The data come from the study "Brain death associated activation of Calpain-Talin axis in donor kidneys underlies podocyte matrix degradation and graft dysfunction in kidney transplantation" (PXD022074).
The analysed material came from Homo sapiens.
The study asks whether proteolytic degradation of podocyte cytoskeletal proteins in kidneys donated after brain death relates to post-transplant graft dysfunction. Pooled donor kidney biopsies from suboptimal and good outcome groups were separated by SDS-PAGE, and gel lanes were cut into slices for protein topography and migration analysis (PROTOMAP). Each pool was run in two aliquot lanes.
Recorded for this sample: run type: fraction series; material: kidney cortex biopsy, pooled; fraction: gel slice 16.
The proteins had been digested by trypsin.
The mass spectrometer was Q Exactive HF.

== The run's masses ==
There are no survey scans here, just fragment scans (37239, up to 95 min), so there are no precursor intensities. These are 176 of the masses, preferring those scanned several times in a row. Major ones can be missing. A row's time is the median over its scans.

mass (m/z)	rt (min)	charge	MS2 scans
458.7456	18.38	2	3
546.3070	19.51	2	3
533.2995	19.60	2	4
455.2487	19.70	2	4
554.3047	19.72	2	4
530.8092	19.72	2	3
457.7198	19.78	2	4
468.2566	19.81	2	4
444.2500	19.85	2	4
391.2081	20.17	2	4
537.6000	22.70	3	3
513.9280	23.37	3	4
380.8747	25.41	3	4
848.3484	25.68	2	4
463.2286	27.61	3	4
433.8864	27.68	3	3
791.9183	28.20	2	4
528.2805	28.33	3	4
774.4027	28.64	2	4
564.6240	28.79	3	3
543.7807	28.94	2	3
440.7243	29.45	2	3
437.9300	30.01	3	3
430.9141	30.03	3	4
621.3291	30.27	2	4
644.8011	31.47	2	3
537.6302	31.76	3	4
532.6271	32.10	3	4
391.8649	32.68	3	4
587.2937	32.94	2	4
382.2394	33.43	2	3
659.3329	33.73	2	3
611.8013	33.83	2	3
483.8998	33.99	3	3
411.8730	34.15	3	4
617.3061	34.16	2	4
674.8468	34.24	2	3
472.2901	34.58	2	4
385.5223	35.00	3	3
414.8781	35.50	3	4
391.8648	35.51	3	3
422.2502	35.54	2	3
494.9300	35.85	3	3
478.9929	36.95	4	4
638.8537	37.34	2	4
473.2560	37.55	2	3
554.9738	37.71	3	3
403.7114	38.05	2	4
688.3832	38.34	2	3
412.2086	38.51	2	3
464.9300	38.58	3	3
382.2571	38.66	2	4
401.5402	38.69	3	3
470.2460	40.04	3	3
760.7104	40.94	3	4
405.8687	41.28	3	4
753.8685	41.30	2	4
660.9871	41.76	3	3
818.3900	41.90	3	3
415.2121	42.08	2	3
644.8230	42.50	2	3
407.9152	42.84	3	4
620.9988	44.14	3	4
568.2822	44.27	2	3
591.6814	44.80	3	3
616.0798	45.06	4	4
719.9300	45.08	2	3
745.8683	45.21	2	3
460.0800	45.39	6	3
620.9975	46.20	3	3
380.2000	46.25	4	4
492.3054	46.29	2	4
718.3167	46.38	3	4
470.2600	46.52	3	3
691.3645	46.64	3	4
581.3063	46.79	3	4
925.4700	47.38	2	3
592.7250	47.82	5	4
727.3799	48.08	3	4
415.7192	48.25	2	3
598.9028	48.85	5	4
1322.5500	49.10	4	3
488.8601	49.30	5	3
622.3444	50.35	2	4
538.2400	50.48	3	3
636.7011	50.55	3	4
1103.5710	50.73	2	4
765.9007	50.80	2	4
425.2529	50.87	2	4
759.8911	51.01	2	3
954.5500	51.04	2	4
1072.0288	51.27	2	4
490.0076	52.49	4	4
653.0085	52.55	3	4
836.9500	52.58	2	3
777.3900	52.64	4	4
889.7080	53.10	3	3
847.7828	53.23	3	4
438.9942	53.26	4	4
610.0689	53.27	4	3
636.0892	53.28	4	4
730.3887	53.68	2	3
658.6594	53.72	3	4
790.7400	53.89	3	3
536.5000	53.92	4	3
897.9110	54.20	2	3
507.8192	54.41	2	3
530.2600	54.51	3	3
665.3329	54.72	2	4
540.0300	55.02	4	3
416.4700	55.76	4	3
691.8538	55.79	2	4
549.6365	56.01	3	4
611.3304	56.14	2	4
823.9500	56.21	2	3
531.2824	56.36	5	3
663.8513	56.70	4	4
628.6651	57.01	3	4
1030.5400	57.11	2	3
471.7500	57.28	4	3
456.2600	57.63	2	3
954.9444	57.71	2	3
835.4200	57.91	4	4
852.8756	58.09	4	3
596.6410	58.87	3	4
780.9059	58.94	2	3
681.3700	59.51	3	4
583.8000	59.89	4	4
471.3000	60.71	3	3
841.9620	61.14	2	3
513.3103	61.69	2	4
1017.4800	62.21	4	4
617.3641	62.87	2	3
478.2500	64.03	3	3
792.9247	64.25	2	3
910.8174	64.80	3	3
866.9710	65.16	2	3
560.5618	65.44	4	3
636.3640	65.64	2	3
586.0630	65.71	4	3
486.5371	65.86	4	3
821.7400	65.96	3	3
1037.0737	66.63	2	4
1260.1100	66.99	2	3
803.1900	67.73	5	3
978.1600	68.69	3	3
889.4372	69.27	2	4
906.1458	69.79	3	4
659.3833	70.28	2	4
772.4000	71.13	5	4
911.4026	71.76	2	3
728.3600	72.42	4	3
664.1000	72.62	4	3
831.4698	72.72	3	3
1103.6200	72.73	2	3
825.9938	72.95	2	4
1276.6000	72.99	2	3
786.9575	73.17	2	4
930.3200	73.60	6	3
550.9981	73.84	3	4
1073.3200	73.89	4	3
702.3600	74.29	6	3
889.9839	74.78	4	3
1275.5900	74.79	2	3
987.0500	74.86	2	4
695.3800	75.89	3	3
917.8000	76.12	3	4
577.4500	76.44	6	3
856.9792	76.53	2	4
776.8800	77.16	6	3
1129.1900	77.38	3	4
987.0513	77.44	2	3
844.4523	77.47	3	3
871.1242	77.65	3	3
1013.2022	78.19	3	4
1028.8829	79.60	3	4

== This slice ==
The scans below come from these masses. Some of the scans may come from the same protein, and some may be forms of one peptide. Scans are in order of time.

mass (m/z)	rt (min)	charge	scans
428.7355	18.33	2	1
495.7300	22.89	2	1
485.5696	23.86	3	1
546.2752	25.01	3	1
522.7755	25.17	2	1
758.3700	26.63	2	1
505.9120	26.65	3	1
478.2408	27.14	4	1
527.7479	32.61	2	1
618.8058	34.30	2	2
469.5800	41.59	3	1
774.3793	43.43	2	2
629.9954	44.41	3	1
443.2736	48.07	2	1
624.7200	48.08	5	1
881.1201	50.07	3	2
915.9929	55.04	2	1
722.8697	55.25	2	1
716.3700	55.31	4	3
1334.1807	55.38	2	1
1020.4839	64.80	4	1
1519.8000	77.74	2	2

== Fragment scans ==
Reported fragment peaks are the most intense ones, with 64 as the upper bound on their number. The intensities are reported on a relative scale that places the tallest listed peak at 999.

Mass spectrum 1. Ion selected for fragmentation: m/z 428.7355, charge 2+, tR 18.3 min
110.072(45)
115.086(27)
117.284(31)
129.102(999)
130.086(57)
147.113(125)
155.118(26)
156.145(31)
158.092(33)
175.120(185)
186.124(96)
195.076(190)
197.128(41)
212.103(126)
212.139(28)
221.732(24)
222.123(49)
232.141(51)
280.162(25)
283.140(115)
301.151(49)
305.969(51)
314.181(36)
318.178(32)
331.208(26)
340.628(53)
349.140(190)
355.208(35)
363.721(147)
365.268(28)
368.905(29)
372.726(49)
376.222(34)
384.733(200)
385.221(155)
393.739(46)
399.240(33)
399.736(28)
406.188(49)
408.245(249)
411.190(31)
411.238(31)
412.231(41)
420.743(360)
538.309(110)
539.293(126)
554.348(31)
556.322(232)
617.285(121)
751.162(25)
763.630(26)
Leading candidate: DGKQPVGR (confidence 90%)
Peak assignments: y1-NH3 = 158.09, y1 = 175.12, y2 = 232.14, b3-H2O = 283.14, b3 = 301.15, y3-NH3 = 314.18, y3 = 331.21, y4-NH3 = 411.24, y5-NH3 = 539.29, y5 = 556.32

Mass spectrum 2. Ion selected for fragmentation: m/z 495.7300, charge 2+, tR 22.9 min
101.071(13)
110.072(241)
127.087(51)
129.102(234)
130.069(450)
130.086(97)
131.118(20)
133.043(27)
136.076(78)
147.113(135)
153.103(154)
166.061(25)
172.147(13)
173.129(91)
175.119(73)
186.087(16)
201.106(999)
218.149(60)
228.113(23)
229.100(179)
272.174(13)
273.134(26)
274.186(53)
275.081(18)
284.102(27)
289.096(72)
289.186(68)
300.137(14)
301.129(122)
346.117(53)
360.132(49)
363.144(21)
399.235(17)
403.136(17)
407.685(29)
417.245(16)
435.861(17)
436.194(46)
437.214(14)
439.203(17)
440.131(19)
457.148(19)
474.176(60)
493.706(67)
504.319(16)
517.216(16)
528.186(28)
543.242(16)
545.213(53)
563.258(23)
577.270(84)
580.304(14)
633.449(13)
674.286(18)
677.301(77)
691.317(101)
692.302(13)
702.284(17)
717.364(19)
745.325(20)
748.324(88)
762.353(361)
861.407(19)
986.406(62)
Leading candidate: [Delta:H(2)C(2)]-AMANC[Carbamidomethyl]QAAK (confidence 80%)
Peak assignments: imm(Q) = 101.07, y1-H2O = 129.10, y1-NH3 = 130.09, imm(C(cam)) = 133.04, y1 = 147.11, internal AN = 186.09, a2 = 201.11, y2 = 218.15, b2 = 229.10, internal NC[Carbamidomethyl] = 275.08, internal C[Carbamidomethyl]Q = 289.10, y3 = 289.19, b3 = 300.14, internal ANC[Carbamidomethyl] = 346.12, internal C[Carbamidomethyl]QA = 360.13, y4-H2O = 399.24, internal NC[Carbamidomethyl]Q = 403.14, y4 = 417.25, internal ANC[Carbamidomethyl]Q = 474.18, y5 = 577.27, y6-NH3 = 674.29, y6 = 691.32, y7-NH3 = 745.33, y7 = 762.35

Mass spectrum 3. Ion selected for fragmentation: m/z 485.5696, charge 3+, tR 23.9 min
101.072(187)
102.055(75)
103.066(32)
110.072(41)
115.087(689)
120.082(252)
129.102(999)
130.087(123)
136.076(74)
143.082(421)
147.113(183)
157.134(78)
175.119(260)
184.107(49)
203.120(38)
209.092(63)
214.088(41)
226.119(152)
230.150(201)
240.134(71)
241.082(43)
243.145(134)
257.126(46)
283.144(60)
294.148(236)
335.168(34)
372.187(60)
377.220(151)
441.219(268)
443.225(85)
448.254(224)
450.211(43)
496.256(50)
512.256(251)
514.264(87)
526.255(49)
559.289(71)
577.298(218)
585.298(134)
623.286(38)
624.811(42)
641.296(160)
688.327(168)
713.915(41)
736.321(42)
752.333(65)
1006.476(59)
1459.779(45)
Leading candidate: AANKEATQEAFM[Oxidation]K (confidence 99%)
Peak assignments: imm(Q) = 101.07, imm(E) = 102.06, a2 = 115.09, imm(F) = 120.08, y1-H2O = 129.10, y1-NH3 = 130.09, b2 = 143.08, y1 = 147.11, b4-H2O^2+ = 184.11, y2-CH4SO = 230.15, internal NK = 243.15, b3 = 257.13, y2 = 294.15, b7-NH3^2+ = 335.17, internal NKE = 372.19, y3-CH4SO = 377.22, y3 = 441.22, internal ANKE = 443.23, y4-CH4SO = 448.25, b5-H2O = 496.26, y4 = 512.26, b5 = 514.26, y5-CH4SO = 577.30, b6 = 585.30, y5-H2O = 623.29, y5 = 641.30, y6-NH3 = 752.33

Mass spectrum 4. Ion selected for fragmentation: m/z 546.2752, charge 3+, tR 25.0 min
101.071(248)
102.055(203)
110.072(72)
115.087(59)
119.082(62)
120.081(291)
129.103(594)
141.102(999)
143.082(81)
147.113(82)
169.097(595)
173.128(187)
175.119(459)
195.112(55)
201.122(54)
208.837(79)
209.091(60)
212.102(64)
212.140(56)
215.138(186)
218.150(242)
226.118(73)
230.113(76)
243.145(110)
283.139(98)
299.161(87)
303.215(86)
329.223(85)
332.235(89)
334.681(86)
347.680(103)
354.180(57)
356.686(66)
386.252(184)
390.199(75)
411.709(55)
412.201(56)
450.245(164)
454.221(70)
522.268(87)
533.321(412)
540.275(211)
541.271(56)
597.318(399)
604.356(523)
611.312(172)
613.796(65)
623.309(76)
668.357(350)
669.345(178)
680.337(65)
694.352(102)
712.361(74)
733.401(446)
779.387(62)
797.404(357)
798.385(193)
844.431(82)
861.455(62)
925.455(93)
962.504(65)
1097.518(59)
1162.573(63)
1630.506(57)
Leading candidate: [Delta:H(2)C(2)]-AANKEATQEAFM[Oxidation]KR (confidence 85%)
Peak assignments: imm(Q) = 101.07, imm(E) = 102.06, imm(F) = 120.08, a2 = 141.10, b2 = 169.10, y1 = 175.12, internal TQ-H2O = 212.10, internal TQ = 230.11, internal NK = 243.15, b3 = 283.14, y4^2+ = 299.16, y2 = 303.22, y5^2+ = 334.68, b7-H2O^2+ = 347.68, b7^2+ = 356.69, y3-CH4SO = 386.25, y6-H2O^2+ = 390.20, b8-H2O^2+ = 411.71, b8-NH3^2+ = 412.20, y3 = 450.25, y7-H2O^2+ = 454.22, b5-H2O = 522.27, y4-CH4SO = 533.32, b5 = 540.28, y4 = 597.32, y5-CH4SO = 604.36, b6 = 611.31, y10^2+ = 613.80, y5 = 668.36, b7-H2O = 694.35, b7 = 712.36, y6-CH4SO = 733.40, y6-H2O = 779.39, y6 = 797.40, y7-CH4SO = 861.46, y7 = 925.46, y8-CH4SO = 962.50

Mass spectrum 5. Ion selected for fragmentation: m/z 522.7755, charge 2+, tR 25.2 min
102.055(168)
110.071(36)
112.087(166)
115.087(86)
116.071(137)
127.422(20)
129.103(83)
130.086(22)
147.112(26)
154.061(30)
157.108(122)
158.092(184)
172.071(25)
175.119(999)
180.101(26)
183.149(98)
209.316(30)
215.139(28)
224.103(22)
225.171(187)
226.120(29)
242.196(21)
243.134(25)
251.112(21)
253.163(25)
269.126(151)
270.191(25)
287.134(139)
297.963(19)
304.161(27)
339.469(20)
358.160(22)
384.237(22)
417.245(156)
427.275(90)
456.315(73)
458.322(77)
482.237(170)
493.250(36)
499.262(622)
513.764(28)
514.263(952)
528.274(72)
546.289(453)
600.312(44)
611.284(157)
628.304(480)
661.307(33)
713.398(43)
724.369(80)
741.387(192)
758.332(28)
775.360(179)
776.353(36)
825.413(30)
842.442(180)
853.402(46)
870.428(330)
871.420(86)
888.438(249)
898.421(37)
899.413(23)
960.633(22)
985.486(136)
Leading candidate: RINDEIER (confidence 99%)
Peak assignments: imm(E) = 102.06, imm(R-NH3) = 112.09, y1-H2O = 157.11, y1-NH3 = 158.09, y1 = 175.12, internal EI-CO = 215.14, a2 = 242.20, internal EI = 243.13, b2-NH3 = 253.16, b2 = 270.19, y2-NH3 = 287.13, y2 = 304.16, internal DEI = 358.16, b3 = 384.24, y3 = 417.25, b4-NH3 = 482.24, b4 = 499.26, precursor-H2O^2+ = 513.76, precursor-NH3^2+ = 514.26, y4-H2O = 528.27, y4 = 546.29, a5 = 600.31, b5-NH3 = 611.28, b5 = 628.30, y5 = 661.31, a6 = 713.40, b6-NH3 = 724.37, b6 = 741.39, y6-NH3 = 758.33, y6 = 775.36, b7-NH3 = 853.40, b7 = 870.43, y7-NH3 = 871.42, y7 = 888.44

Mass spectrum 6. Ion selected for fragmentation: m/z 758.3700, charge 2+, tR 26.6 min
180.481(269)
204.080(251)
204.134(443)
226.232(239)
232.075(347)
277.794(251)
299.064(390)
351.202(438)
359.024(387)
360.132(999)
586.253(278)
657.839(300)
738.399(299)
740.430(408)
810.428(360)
Leading candidate: C[Carbamidomethyl]AQYKKDGVDFGK (confidence 90%)
Peak assignments: a2 = 204.08, y2 = 204.13, b2 = 232.08, y3 = 351.20, b3 = 360.13

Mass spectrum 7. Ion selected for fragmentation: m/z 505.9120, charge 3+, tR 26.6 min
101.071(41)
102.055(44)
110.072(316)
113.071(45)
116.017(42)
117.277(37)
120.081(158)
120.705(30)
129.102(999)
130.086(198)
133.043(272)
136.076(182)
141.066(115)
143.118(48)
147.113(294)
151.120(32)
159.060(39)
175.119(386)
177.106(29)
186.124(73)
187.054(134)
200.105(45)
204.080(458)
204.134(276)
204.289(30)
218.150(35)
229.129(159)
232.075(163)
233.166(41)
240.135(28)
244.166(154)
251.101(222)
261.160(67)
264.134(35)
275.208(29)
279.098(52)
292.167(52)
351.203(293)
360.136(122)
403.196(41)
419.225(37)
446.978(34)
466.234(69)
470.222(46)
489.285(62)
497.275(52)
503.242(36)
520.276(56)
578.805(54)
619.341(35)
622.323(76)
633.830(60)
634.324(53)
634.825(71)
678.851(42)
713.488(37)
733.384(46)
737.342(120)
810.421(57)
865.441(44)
The same neutral mass as scan 6, at another charge and at about the same time. Recurring here: that scan's b2, b3, y2 and y3.
Leading candidate: C[Carbamidomethyl]AQYKKDGVDFGK (confidence 99%)
Peak assignments: imm(Q) = 101.07, imm(F) = 120.08, y1-H2O = 129.10, y1-NH3 = 130.09, a1 = 133.04, imm(Y) = 136.08, y1 = 147.11, y2-H2O = 186.12, internal AQ = 200.11, a2 = 204.08, y2 = 204.13, b2 = 232.08, internal YK = 292.17, y3 = 351.20, b3 = 360.14, y4 = 466.23, y9^2+ = 497.28, y10^2+ = 578.81, y6 = 622.32, y11-H2O^2+ = 633.83, y11-NH3^2+ = 634.32, y11-NH3^2+ iso1 = 634.83, y7 = 737.34, y8 = 865.44
Likely also present: DYNVTANSK/2 at m/z 506.24, with b2 = 279.10, y4 = 419.23, y5 = 520.28, y6 = 619.34, y7 = 733.38

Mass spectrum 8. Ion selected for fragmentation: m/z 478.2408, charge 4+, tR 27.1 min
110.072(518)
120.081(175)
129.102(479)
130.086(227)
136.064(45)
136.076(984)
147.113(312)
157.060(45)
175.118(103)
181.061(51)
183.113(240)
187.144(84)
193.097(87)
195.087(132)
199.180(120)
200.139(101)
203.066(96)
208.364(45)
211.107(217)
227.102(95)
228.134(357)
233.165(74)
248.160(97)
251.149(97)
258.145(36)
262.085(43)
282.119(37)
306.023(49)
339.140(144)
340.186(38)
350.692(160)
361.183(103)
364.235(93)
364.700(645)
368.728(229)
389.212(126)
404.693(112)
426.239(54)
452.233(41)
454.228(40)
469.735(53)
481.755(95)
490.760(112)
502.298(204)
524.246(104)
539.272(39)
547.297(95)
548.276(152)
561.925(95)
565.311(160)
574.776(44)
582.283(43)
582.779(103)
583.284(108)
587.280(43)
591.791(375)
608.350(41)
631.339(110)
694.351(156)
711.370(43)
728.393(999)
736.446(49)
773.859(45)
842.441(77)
Leading candidate: IIHGSGYSDEDKRGFTK (confidence 98%)
Peak assignments: imm(H) = 110.07, imm(F) = 120.08, y1-H2O = 129.10, y1-NH3 = 130.09, imm(Y) = 136.08, y1 = 147.11, internal HG = 195.09, a2 = 199.18, internal SD = 203.07, y2 = 248.16, internal IH = 251.15, internal HGS = 282.12, internal HGSG = 339.14, b3 = 364.24, y6^2+ = 368.73, y7^2+ = 426.24, y8-H2O^2+ = 481.76, y8^2+ = 490.76, y9-H2O^2+ = 539.27, b6-H2O = 547.30, y9^2+ = 548.28, y15^3+ = 561.93, b6 = 565.31, y10-H2O^2+ = 582.78, y10-NH3^2+ = 583.28, y10^2+ = 591.79, y5 = 608.35, y6 = 736.45, y14^2+ = 773.86
Likely also present: INPELNQK/2 at m/z 478.26, with b2 = 228.13, y3 = 389.21, b4 = 454.23, y4 = 502.30, y5 = 631.34, y6 = 728.39, y7 = 842.44

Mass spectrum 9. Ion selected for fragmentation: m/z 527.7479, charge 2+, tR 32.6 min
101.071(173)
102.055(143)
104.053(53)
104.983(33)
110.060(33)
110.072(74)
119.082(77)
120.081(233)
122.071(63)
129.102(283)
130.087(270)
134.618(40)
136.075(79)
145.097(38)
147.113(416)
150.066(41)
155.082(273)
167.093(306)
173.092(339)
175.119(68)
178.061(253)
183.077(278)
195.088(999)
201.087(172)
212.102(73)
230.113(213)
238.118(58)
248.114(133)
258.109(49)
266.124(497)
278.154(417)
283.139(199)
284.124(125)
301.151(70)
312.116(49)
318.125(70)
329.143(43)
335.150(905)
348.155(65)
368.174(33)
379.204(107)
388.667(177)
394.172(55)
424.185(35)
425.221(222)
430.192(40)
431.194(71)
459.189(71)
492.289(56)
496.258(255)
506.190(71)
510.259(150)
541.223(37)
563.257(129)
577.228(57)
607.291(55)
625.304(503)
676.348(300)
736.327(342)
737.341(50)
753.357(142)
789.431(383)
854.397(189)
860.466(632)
Leading candidate: EATQEAFMK (confidence 99%)
Peak assignments: imm(Q) = 101.07, a1 = 102.06, imm(M) = 104.05, imm(F) = 120.08, y1-H2O = 129.10, y1-NH3 = 130.09, y1 = 147.11, a2 = 173.09, b2-H2O = 183.08, b2 = 201.09, y2 = 278.15, internal ATQ-H2O = 283.14, b3-H2O = 284.12, internal ATQ = 301.15, internal QEA = 329.14, internal EAF = 348.16, y6-H2O^2+ = 368.17, y3 = 425.22, b4 = 430.19, y4 = 496.26, b5-H2O = 541.22, y5-H2O = 607.29, y5 = 625.30, y6-NH3 = 736.33, y6 = 753.36, y7 = 854.40
Likely also present: GHALLIDC[Carbamidomethyl]R/2 at m/z 527.78, with y1 = 175.12, b2 = 195.09, b3 = 266.12, y2 = 335.15, b5 = 492.29, y4 = 563.26, y5 = 676.35, y6 = 789.43, y7 = 860.47

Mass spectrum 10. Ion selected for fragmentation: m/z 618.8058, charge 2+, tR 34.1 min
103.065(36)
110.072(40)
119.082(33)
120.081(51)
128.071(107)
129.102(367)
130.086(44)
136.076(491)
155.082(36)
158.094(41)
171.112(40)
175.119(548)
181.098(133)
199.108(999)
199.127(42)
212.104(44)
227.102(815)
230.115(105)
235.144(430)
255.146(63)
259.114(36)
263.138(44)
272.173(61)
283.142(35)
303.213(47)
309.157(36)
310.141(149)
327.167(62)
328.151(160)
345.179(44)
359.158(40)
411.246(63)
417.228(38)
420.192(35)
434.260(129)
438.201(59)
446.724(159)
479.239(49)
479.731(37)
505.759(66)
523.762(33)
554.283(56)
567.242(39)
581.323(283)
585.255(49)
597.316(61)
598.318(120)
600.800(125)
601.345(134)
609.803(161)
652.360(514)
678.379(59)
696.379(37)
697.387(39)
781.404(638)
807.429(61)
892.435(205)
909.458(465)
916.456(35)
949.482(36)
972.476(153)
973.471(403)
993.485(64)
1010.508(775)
Leading candidate: [Delta:H(2)C(2)]-EATQEAFMKR (confidence 45%)
Peak assignments: imm(F) = 120.08, a1 = 128.07, y1-NH3 = 158.09, y1 = 175.12, a2 = 199.11, internal TQ-H2O = 212.10, b2 = 227.10, internal TQ = 230.12, y2 = 303.21, b3-H2O = 310.14, b3 = 328.15, internal TQE = 359.16, y3-NH3 = 417.23, y3 = 434.26, b4-H2O = 438.20, y7-NH3^2+ = 446.72, y8^2+ = 505.76, b5-H2O = 567.24, y4 = 581.32, b5 = 585.26, precursor-H2O^2+ = 609.80, y5 = 652.36, y6 = 781.40, y7-NH3 = 892.44, y7 = 909.46, y8-NH3 = 993.49, y8 = 1010.51

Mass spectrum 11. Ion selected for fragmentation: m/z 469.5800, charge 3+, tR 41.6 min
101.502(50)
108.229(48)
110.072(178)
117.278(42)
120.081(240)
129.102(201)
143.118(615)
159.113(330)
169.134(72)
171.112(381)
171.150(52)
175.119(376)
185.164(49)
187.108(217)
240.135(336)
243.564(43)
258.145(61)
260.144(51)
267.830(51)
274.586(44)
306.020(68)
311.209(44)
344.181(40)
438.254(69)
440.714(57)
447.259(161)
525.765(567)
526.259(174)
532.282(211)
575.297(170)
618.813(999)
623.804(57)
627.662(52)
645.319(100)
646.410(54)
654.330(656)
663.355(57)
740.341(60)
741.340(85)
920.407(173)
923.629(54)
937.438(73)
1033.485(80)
Leading candidate: VASVLGTMEMGRR (confidence 99%)
Peak assignments: a2 = 143.12, internal SV-CO = 159.11, b2 = 171.11, y1 = 175.12, internal SV = 187.11, b3-H2O = 240.14, b3 = 258.15, y4^2+ = 260.14, y7^2+ = 440.71, y9^2+ = 525.77, y10^2+ = 575.30, y11^2+ = 618.81, y12-H2O^2+ = 645.32, y12^2+ = 654.33, y8-NH3 = 920.41, y8 = 937.44, y9-NH3 = 1033.49

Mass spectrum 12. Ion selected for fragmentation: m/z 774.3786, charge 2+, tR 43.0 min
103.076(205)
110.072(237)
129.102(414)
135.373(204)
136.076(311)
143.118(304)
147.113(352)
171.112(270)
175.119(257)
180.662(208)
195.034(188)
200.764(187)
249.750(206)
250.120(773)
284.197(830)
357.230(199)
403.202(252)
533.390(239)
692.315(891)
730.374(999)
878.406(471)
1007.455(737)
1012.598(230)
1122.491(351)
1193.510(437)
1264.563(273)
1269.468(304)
Leading candidate: GILAADESVGTM[Carbamidomethyl]GNR (confidence 55%)
Peak assignments: a2 = 143.12, b2 = 171.11, y1 = 175.12, b3 = 284.20, y6 = 692.32, y8 = 878.41, y9 = 1007.46, y10 = 1122.49, y11 = 1193.51, y12 = 1264.56

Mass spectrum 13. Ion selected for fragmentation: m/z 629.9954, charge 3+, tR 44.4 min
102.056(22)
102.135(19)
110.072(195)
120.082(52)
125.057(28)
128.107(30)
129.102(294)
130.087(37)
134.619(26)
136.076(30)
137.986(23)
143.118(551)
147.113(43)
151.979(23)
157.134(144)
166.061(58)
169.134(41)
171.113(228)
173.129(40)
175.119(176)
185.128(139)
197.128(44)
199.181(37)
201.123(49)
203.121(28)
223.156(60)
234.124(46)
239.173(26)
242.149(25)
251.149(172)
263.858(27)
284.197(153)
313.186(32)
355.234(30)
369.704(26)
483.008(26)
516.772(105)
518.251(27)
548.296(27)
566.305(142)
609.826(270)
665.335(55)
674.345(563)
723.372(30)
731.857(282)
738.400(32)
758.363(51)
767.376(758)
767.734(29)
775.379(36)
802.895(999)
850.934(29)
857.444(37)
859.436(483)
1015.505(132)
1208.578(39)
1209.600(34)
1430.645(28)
Leading candidate: GILAADESVGTMGNRLQR (confidence 99%)
Peak assignments: imm(E) = 102.06, a2 = 143.12, internal LA-CO = 157.13, b2 = 171.11, y1 = 175.12, internal LA = 185.13, internal LQ = 242.15, b3 = 284.20, b4 = 355.23, y9^2+ = 516.77, y10^2+ = 566.31, y11^2+ = 609.83, y12-H2O^2+ = 665.34, y12^2+ = 674.35, y13^2+ = 731.86, y14-H2O^2+ = 758.36, y14^2+ = 767.38, y15^2+ = 802.90, y16^2+ = 859.44, y9-NH3 = 1015.51

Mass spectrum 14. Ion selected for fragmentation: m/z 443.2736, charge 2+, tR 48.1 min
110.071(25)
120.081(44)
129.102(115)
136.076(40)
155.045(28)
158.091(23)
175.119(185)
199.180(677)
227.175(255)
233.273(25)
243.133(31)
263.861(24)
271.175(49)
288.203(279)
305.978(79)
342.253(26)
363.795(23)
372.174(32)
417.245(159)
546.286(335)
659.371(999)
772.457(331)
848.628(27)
Leading candidate: ILIEELR (confidence 50%); else LILEELR (confidence 50%)
The I/L forms fit the peaks equally well.
Peak assignments under the best match: y1-NH3 = 158.09, y1 = 175.12, a2 = 199.18, b2 = 227.18, internal IE = 243.13, y2-NH3 = 271.18, y2 = 288.20, internal IEE = 372.17, y3 = 417.25, y4 = 546.29, y5 = 659.37, y6 = 772.46

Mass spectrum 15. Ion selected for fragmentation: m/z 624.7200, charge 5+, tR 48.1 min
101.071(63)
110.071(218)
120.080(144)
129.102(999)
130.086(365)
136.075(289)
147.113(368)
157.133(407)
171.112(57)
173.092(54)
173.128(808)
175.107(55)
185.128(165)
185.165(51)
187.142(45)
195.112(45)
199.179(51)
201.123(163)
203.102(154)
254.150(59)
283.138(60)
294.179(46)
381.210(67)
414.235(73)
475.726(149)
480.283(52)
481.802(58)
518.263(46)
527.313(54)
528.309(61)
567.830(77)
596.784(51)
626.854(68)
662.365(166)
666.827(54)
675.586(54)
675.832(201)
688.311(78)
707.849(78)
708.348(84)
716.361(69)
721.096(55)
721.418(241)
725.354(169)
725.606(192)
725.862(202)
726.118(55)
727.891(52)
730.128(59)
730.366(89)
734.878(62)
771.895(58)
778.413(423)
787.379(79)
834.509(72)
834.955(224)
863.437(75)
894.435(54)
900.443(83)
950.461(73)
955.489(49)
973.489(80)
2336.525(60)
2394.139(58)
Leading candidate: ALNDHHVYLEGTLLKPNMVTAGHAC[Carbamidomethyl]TKK isolated at M+1 (confidence 75%)
Peak assignments: imm(H) = 110.07, y1-H2O = 129.10, y1-NH3 = 130.09, imm(Y) = 136.08, y1 = 147.11, a2 = 157.13, b2 = 185.13, b8^2+ = 475.73, b10^2+ = 596.78, b12-H2O^2+ = 666.83, b12^2+ = 675.83, b6 = 688.31, y13^2+ = 707.85, y13^2+ iso1 = 708.35, y14^2+ = 771.90, b7 = 787.38, y9-H2O = 955.49, y9 = 973.49

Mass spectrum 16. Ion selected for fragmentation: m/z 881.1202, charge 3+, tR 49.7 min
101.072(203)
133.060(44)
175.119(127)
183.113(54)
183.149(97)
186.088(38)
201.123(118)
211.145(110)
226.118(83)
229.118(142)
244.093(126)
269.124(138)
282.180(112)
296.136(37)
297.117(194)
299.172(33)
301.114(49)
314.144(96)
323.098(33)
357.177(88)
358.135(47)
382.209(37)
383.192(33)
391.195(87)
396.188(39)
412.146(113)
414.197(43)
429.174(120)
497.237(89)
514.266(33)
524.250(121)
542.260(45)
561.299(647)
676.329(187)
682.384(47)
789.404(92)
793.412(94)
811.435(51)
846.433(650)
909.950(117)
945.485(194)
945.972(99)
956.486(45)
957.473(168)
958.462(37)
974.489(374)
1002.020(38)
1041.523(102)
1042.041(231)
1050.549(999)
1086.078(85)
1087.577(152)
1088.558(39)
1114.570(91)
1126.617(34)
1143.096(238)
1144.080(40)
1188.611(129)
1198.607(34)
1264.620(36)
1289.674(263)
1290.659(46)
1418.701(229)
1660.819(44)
Leading candidate: LDQGGAPLAGTNKETTIQGLDGLSER (confidence 99%)
Peak assignments: imm(Q) = 101.07, y1 = 175.12, internal PL-CO = 183.15, internal QG = 186.09, a2 = 201.12, internal PL = 211.15, internal GAP = 226.12, b2 = 229.12, internal DQ = 244.09, internal APL = 282.18, internal IQG = 299.17, internal DQG = 301.11, internal QGGA = 314.14, b3 = 357.18, internal DQGG = 358.14, y3 = 391.20, b4-H2O = 396.19, b4 = 414.20, a6 = 514.27, b6-H2O = 524.25, b6 = 542.26, y5 = 561.30, y6 = 676.33, y7 = 789.40, y8 = 846.43, y17^2+ = 909.95, y18^2+ = 945.49, y9-H2O = 956.49, y9-NH3 = 957.47, y9 = 974.49, y19^2+ = 1002.02, y20-NH3^2+ = 1042.04, y20^2+ = 1050.55, y21^2+ = 1086.08, y10 = 1087.58, y22^2+ = 1114.57, y23^2+ = 1143.10, y11 = 1188.61, y24-NH3^2+ = 1198.61, y25^2+ = 1264.62, y12 = 1289.67, y13 = 1418.70, y15 = 1660.82

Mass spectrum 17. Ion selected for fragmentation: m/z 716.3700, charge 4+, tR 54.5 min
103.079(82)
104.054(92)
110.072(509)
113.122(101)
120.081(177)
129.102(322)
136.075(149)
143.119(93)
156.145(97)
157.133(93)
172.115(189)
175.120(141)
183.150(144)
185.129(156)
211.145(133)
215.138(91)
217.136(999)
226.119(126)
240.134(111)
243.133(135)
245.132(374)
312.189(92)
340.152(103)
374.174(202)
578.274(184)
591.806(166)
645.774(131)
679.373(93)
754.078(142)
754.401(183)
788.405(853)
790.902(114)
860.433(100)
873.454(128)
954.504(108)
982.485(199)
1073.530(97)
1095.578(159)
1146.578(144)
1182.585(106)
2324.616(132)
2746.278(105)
Leading candidate: MLEIDPQKVN[Deamidated]INGGAVSLGHPIGMSGAR (confidence 60%); else MLEIDPQKVNIN[Deamidated]GGAVSLGHPIGMSGAR (confidence 15%); else MLEIDPQKVNINGGAVSLGHPIGMSGAR isolated at M+1 (confidence 5%)
Peak assignments under the best match: imm(M) = 104.05, imm(H) = 110.07, y1 = 175.12, internal PI-CO = 183.15, internal PI = 211.15, internal LE-CO = 215.14, a2 = 217.14, internal PQ = 226.12, internal LE = 243.13, b2 = 245.13, b3 = 374.17, y6 = 578.27, y12^2+ = 591.81, y21^3+ = 679.37, y23^3+ = 754.40, y8 = 788.41, y17^2+ = 790.90, y26^3+ = 873.45, y20^2+ = 954.50, y10 = 982.49, y11 = 1095.58

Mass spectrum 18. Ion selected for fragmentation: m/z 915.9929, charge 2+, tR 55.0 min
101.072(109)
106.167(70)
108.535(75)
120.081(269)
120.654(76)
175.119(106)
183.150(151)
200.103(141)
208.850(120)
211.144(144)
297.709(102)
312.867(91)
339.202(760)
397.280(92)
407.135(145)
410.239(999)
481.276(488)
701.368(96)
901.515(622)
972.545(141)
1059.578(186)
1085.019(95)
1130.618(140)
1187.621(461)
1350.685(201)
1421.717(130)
Leading candidate: [Delta:H(2)C(2)]-ALQAAYGASAPSVTSAALR (confidence 90%)
Peak assignments: imm(Q) = 101.07, y1 = 175.12, a2 = 183.15, internal QA = 200.10, b2 = 211.14, b3 = 339.20, b4 = 410.24, b5 = 481.28, y9 = 901.52, y10 = 972.55, y11 = 1059.58, y12 = 1130.62

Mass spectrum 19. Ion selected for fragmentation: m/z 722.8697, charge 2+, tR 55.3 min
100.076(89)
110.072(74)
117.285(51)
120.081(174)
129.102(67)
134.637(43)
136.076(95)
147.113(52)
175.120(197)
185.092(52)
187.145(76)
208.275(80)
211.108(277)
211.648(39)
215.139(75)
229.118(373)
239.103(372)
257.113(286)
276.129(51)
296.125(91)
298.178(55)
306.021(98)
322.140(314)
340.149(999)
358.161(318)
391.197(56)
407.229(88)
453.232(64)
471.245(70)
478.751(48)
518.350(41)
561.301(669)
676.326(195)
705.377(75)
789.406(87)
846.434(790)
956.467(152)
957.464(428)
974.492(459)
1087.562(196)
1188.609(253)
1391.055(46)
Compared with scan 16, the neutral mass is about 1196.61 Da lighter. Recurring here: scan 16's y3, y5, y6, y7, y8, y9, y10 and y11.
Leading candidate: [Delta:H(2)C(2)]-ETTIQGLDGLSER (confidence 85%)
Peak assignments: y1 = 175.12, internal TI-CO = 187.15, internal TI = 215.14, a2 = 229.12, b2-H2O = 239.10, b2 = 257.11, b3-H2O = 340.15, b3 = 358.16, y3 = 391.20, b4-H2O = 453.23, b4 = 471.25, y9-H2O^2+ = 478.75, y5 = 561.30, y6 = 676.33, y7 = 789.41, y8 = 846.43, y9-H2O = 956.47, y9-NH3 = 957.46, y9 = 974.49, y10 = 1087.56, y11 = 1188.61

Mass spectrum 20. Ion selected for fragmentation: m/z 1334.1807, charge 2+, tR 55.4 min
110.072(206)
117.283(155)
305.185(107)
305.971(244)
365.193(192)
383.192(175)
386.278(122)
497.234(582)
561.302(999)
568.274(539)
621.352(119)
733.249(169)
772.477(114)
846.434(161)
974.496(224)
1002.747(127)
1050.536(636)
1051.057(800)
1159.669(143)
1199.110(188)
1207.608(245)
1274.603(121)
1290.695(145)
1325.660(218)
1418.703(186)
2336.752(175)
Leading candidate: [Delta:H(2)C(2)]-LDQGGAPLAGTNKETTIQGLDGLSER (confidence 40%)
Peak assignments: b3 = 383.19, b5 = 497.23, y5 = 561.30, b6 = 568.27, y8 = 846.43, y9 = 974.50, y20^2+ = 1050.54, precursor-NH3^2+ = 1325.66, y13 = 1418.70

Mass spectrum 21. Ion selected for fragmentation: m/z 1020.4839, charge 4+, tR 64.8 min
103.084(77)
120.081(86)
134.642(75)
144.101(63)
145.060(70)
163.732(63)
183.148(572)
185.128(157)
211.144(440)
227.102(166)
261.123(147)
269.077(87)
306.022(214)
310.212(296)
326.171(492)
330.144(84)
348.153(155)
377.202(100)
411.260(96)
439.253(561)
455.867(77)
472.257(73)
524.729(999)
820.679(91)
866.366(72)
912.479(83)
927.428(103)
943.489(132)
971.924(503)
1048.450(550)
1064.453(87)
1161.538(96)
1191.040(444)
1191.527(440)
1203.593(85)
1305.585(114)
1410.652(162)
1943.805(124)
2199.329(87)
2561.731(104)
Leading candidate: [Delta:H(2)C(2)]-YASIC[Carbamidomethyl]QQNGLVPIVEPEVIPDGDHDLEHC[Carbamidomethyl]QYVTEK (confidence 40%)
Peak assignments: b2 = 261.12, internal LVP = 310.21, internal VEP = 326.17, b3-H2O = 330.14, b3 = 348.15, y3 = 377.20, internal PIVE = 439.25, y7 = 927.43, y16^2+ = 971.92, b9 = 1048.45, b10 = 1161.54, y20^2+ = 1191.04

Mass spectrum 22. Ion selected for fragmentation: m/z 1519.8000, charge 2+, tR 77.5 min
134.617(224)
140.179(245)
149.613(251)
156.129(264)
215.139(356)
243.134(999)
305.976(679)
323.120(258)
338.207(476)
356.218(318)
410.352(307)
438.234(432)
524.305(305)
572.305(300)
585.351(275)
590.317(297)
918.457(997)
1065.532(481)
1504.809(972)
Leading candidate: EILFSVDSSINQSIGGVILFHETLYQK isolated at M+1 (confidence 80%); else EILFSVDSSIN[Deamidated]QSIGGVILFHETLYQK (confidence 10%)
Either deamidation, or the instrument picked a heavier isotope.
Peak assignments under the best match: a2 = 215.14, b2 = 243.13, b3-H2O = 338.21, b3 = 356.22, y3 = 438.23, b5-H2O = 572.31, b5 = 590.32, y7 = 918.46, y8 = 1065.53, y13 = 1504.81

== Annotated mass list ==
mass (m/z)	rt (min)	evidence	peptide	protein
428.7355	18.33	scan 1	DGKQPVGR	AKR7A2 (or a close relative)
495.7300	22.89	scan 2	[Delta:H(2)C(2)]-AMANC[Carbamidomethyl]QAAK (uncertain)	ALDOB, if the peptide is right
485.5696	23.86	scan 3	AANKEATQEAFM[Oxidation]K	ALDOB
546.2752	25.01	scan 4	[Delta:H(2)C(2)]-AANKEATQEAFM[Oxidation]KR	ALDOB
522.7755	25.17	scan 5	RINDEIER	GNAQ
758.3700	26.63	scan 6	C[Carbamidomethyl]AQYKKDGVDFGK	ALDOB
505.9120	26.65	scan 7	C[Carbamidomethyl]AQYKKDGVDFGK	ALDOB
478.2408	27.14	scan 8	IIHGSGYSDEDKRGFTK	GNAQ
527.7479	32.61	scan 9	EATQEAFMK	ALDOB
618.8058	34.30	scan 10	[Delta:H(2)C(2)]-EATQEAFMKR (only a guess)	ALDOB, if the peptide is right
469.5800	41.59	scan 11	VASVLGTMEMGRR	AKR7A2
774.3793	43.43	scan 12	GILAADESVGTM[Carbamidomethyl]GNR (uncertain)	ALDOB, if the peptide is right
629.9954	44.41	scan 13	GILAADESVGTMGNRLQR	ALDOB
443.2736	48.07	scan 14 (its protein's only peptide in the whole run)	ILIEELR (I or L uncertain)	NT5DC1 (or a close relative) (rests on one peptide)
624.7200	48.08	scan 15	ALNDHHVYLEGTLLKPNMVTAGHAC[Carbamidomethyl]TKK isolated at M+1 (uncertain)	ALDOB, if the peptide is right
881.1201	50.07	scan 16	LDQGGAPLAGTNKETTIQGLDGLSER	ALDOB
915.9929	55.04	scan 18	[Delta:H(2)C(2)]-ALQAAYGASAPSVTSAALR	AKR7A2
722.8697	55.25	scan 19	[Delta:H(2)C(2)]-ETTIQGLDGLSER	ALDOB
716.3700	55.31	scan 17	MLEIDPQKVN[Deamidated]INGGAVSLGHPIGMSGAR (uncertain)	ACAT1, if the peptide is right
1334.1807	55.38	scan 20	[Delta:H(2)C(2)]-LDQGGAPLAGTNKETTIQGLDGLSER (only a guess)	ALDOB, if the peptide is right
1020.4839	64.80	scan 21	[Delta:H(2)C(2)]-YASIC[Carbamidomethyl]QQNGLVPIVEPEVIPDGDHDLEHC[Carbamidomethyl]QYVTEK (only a guess)	ALDOB, if the peptide is right
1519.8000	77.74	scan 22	EILFSVDSSINQSIGGVILFHETLYQK isolated at M+1 (uncertain)	ALDOB

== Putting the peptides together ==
- Scans 1, 11 and 18: 3 peptides of Aflatoxin B1 aldehyde reductase member 2 (AKR7A2, O43488). These scans cover residues 38-50, 243-250 and 279-297 of its 359 residues. 1 of the peptides could also come from a close relative.
- Scans 3, 4, 6, 7, 9, 13, 16, 19 and 22: 8 peptides of Fructose-bisphosphate aldolase B (ALDOB, P05062). These scans cover residues 29-46, 61-87, 109-147 and 318-331 of its 364 residues. Scans 2, 10, 12, 15, 20 and 21 may belong here too.
- Scans 5 and 8: 2 peptides of Guanine nucleotide-binding protein G(q) subunit alpha (GNAQ, P50148). These scans cover residues 20-27 and 61-77 of its 359 residues.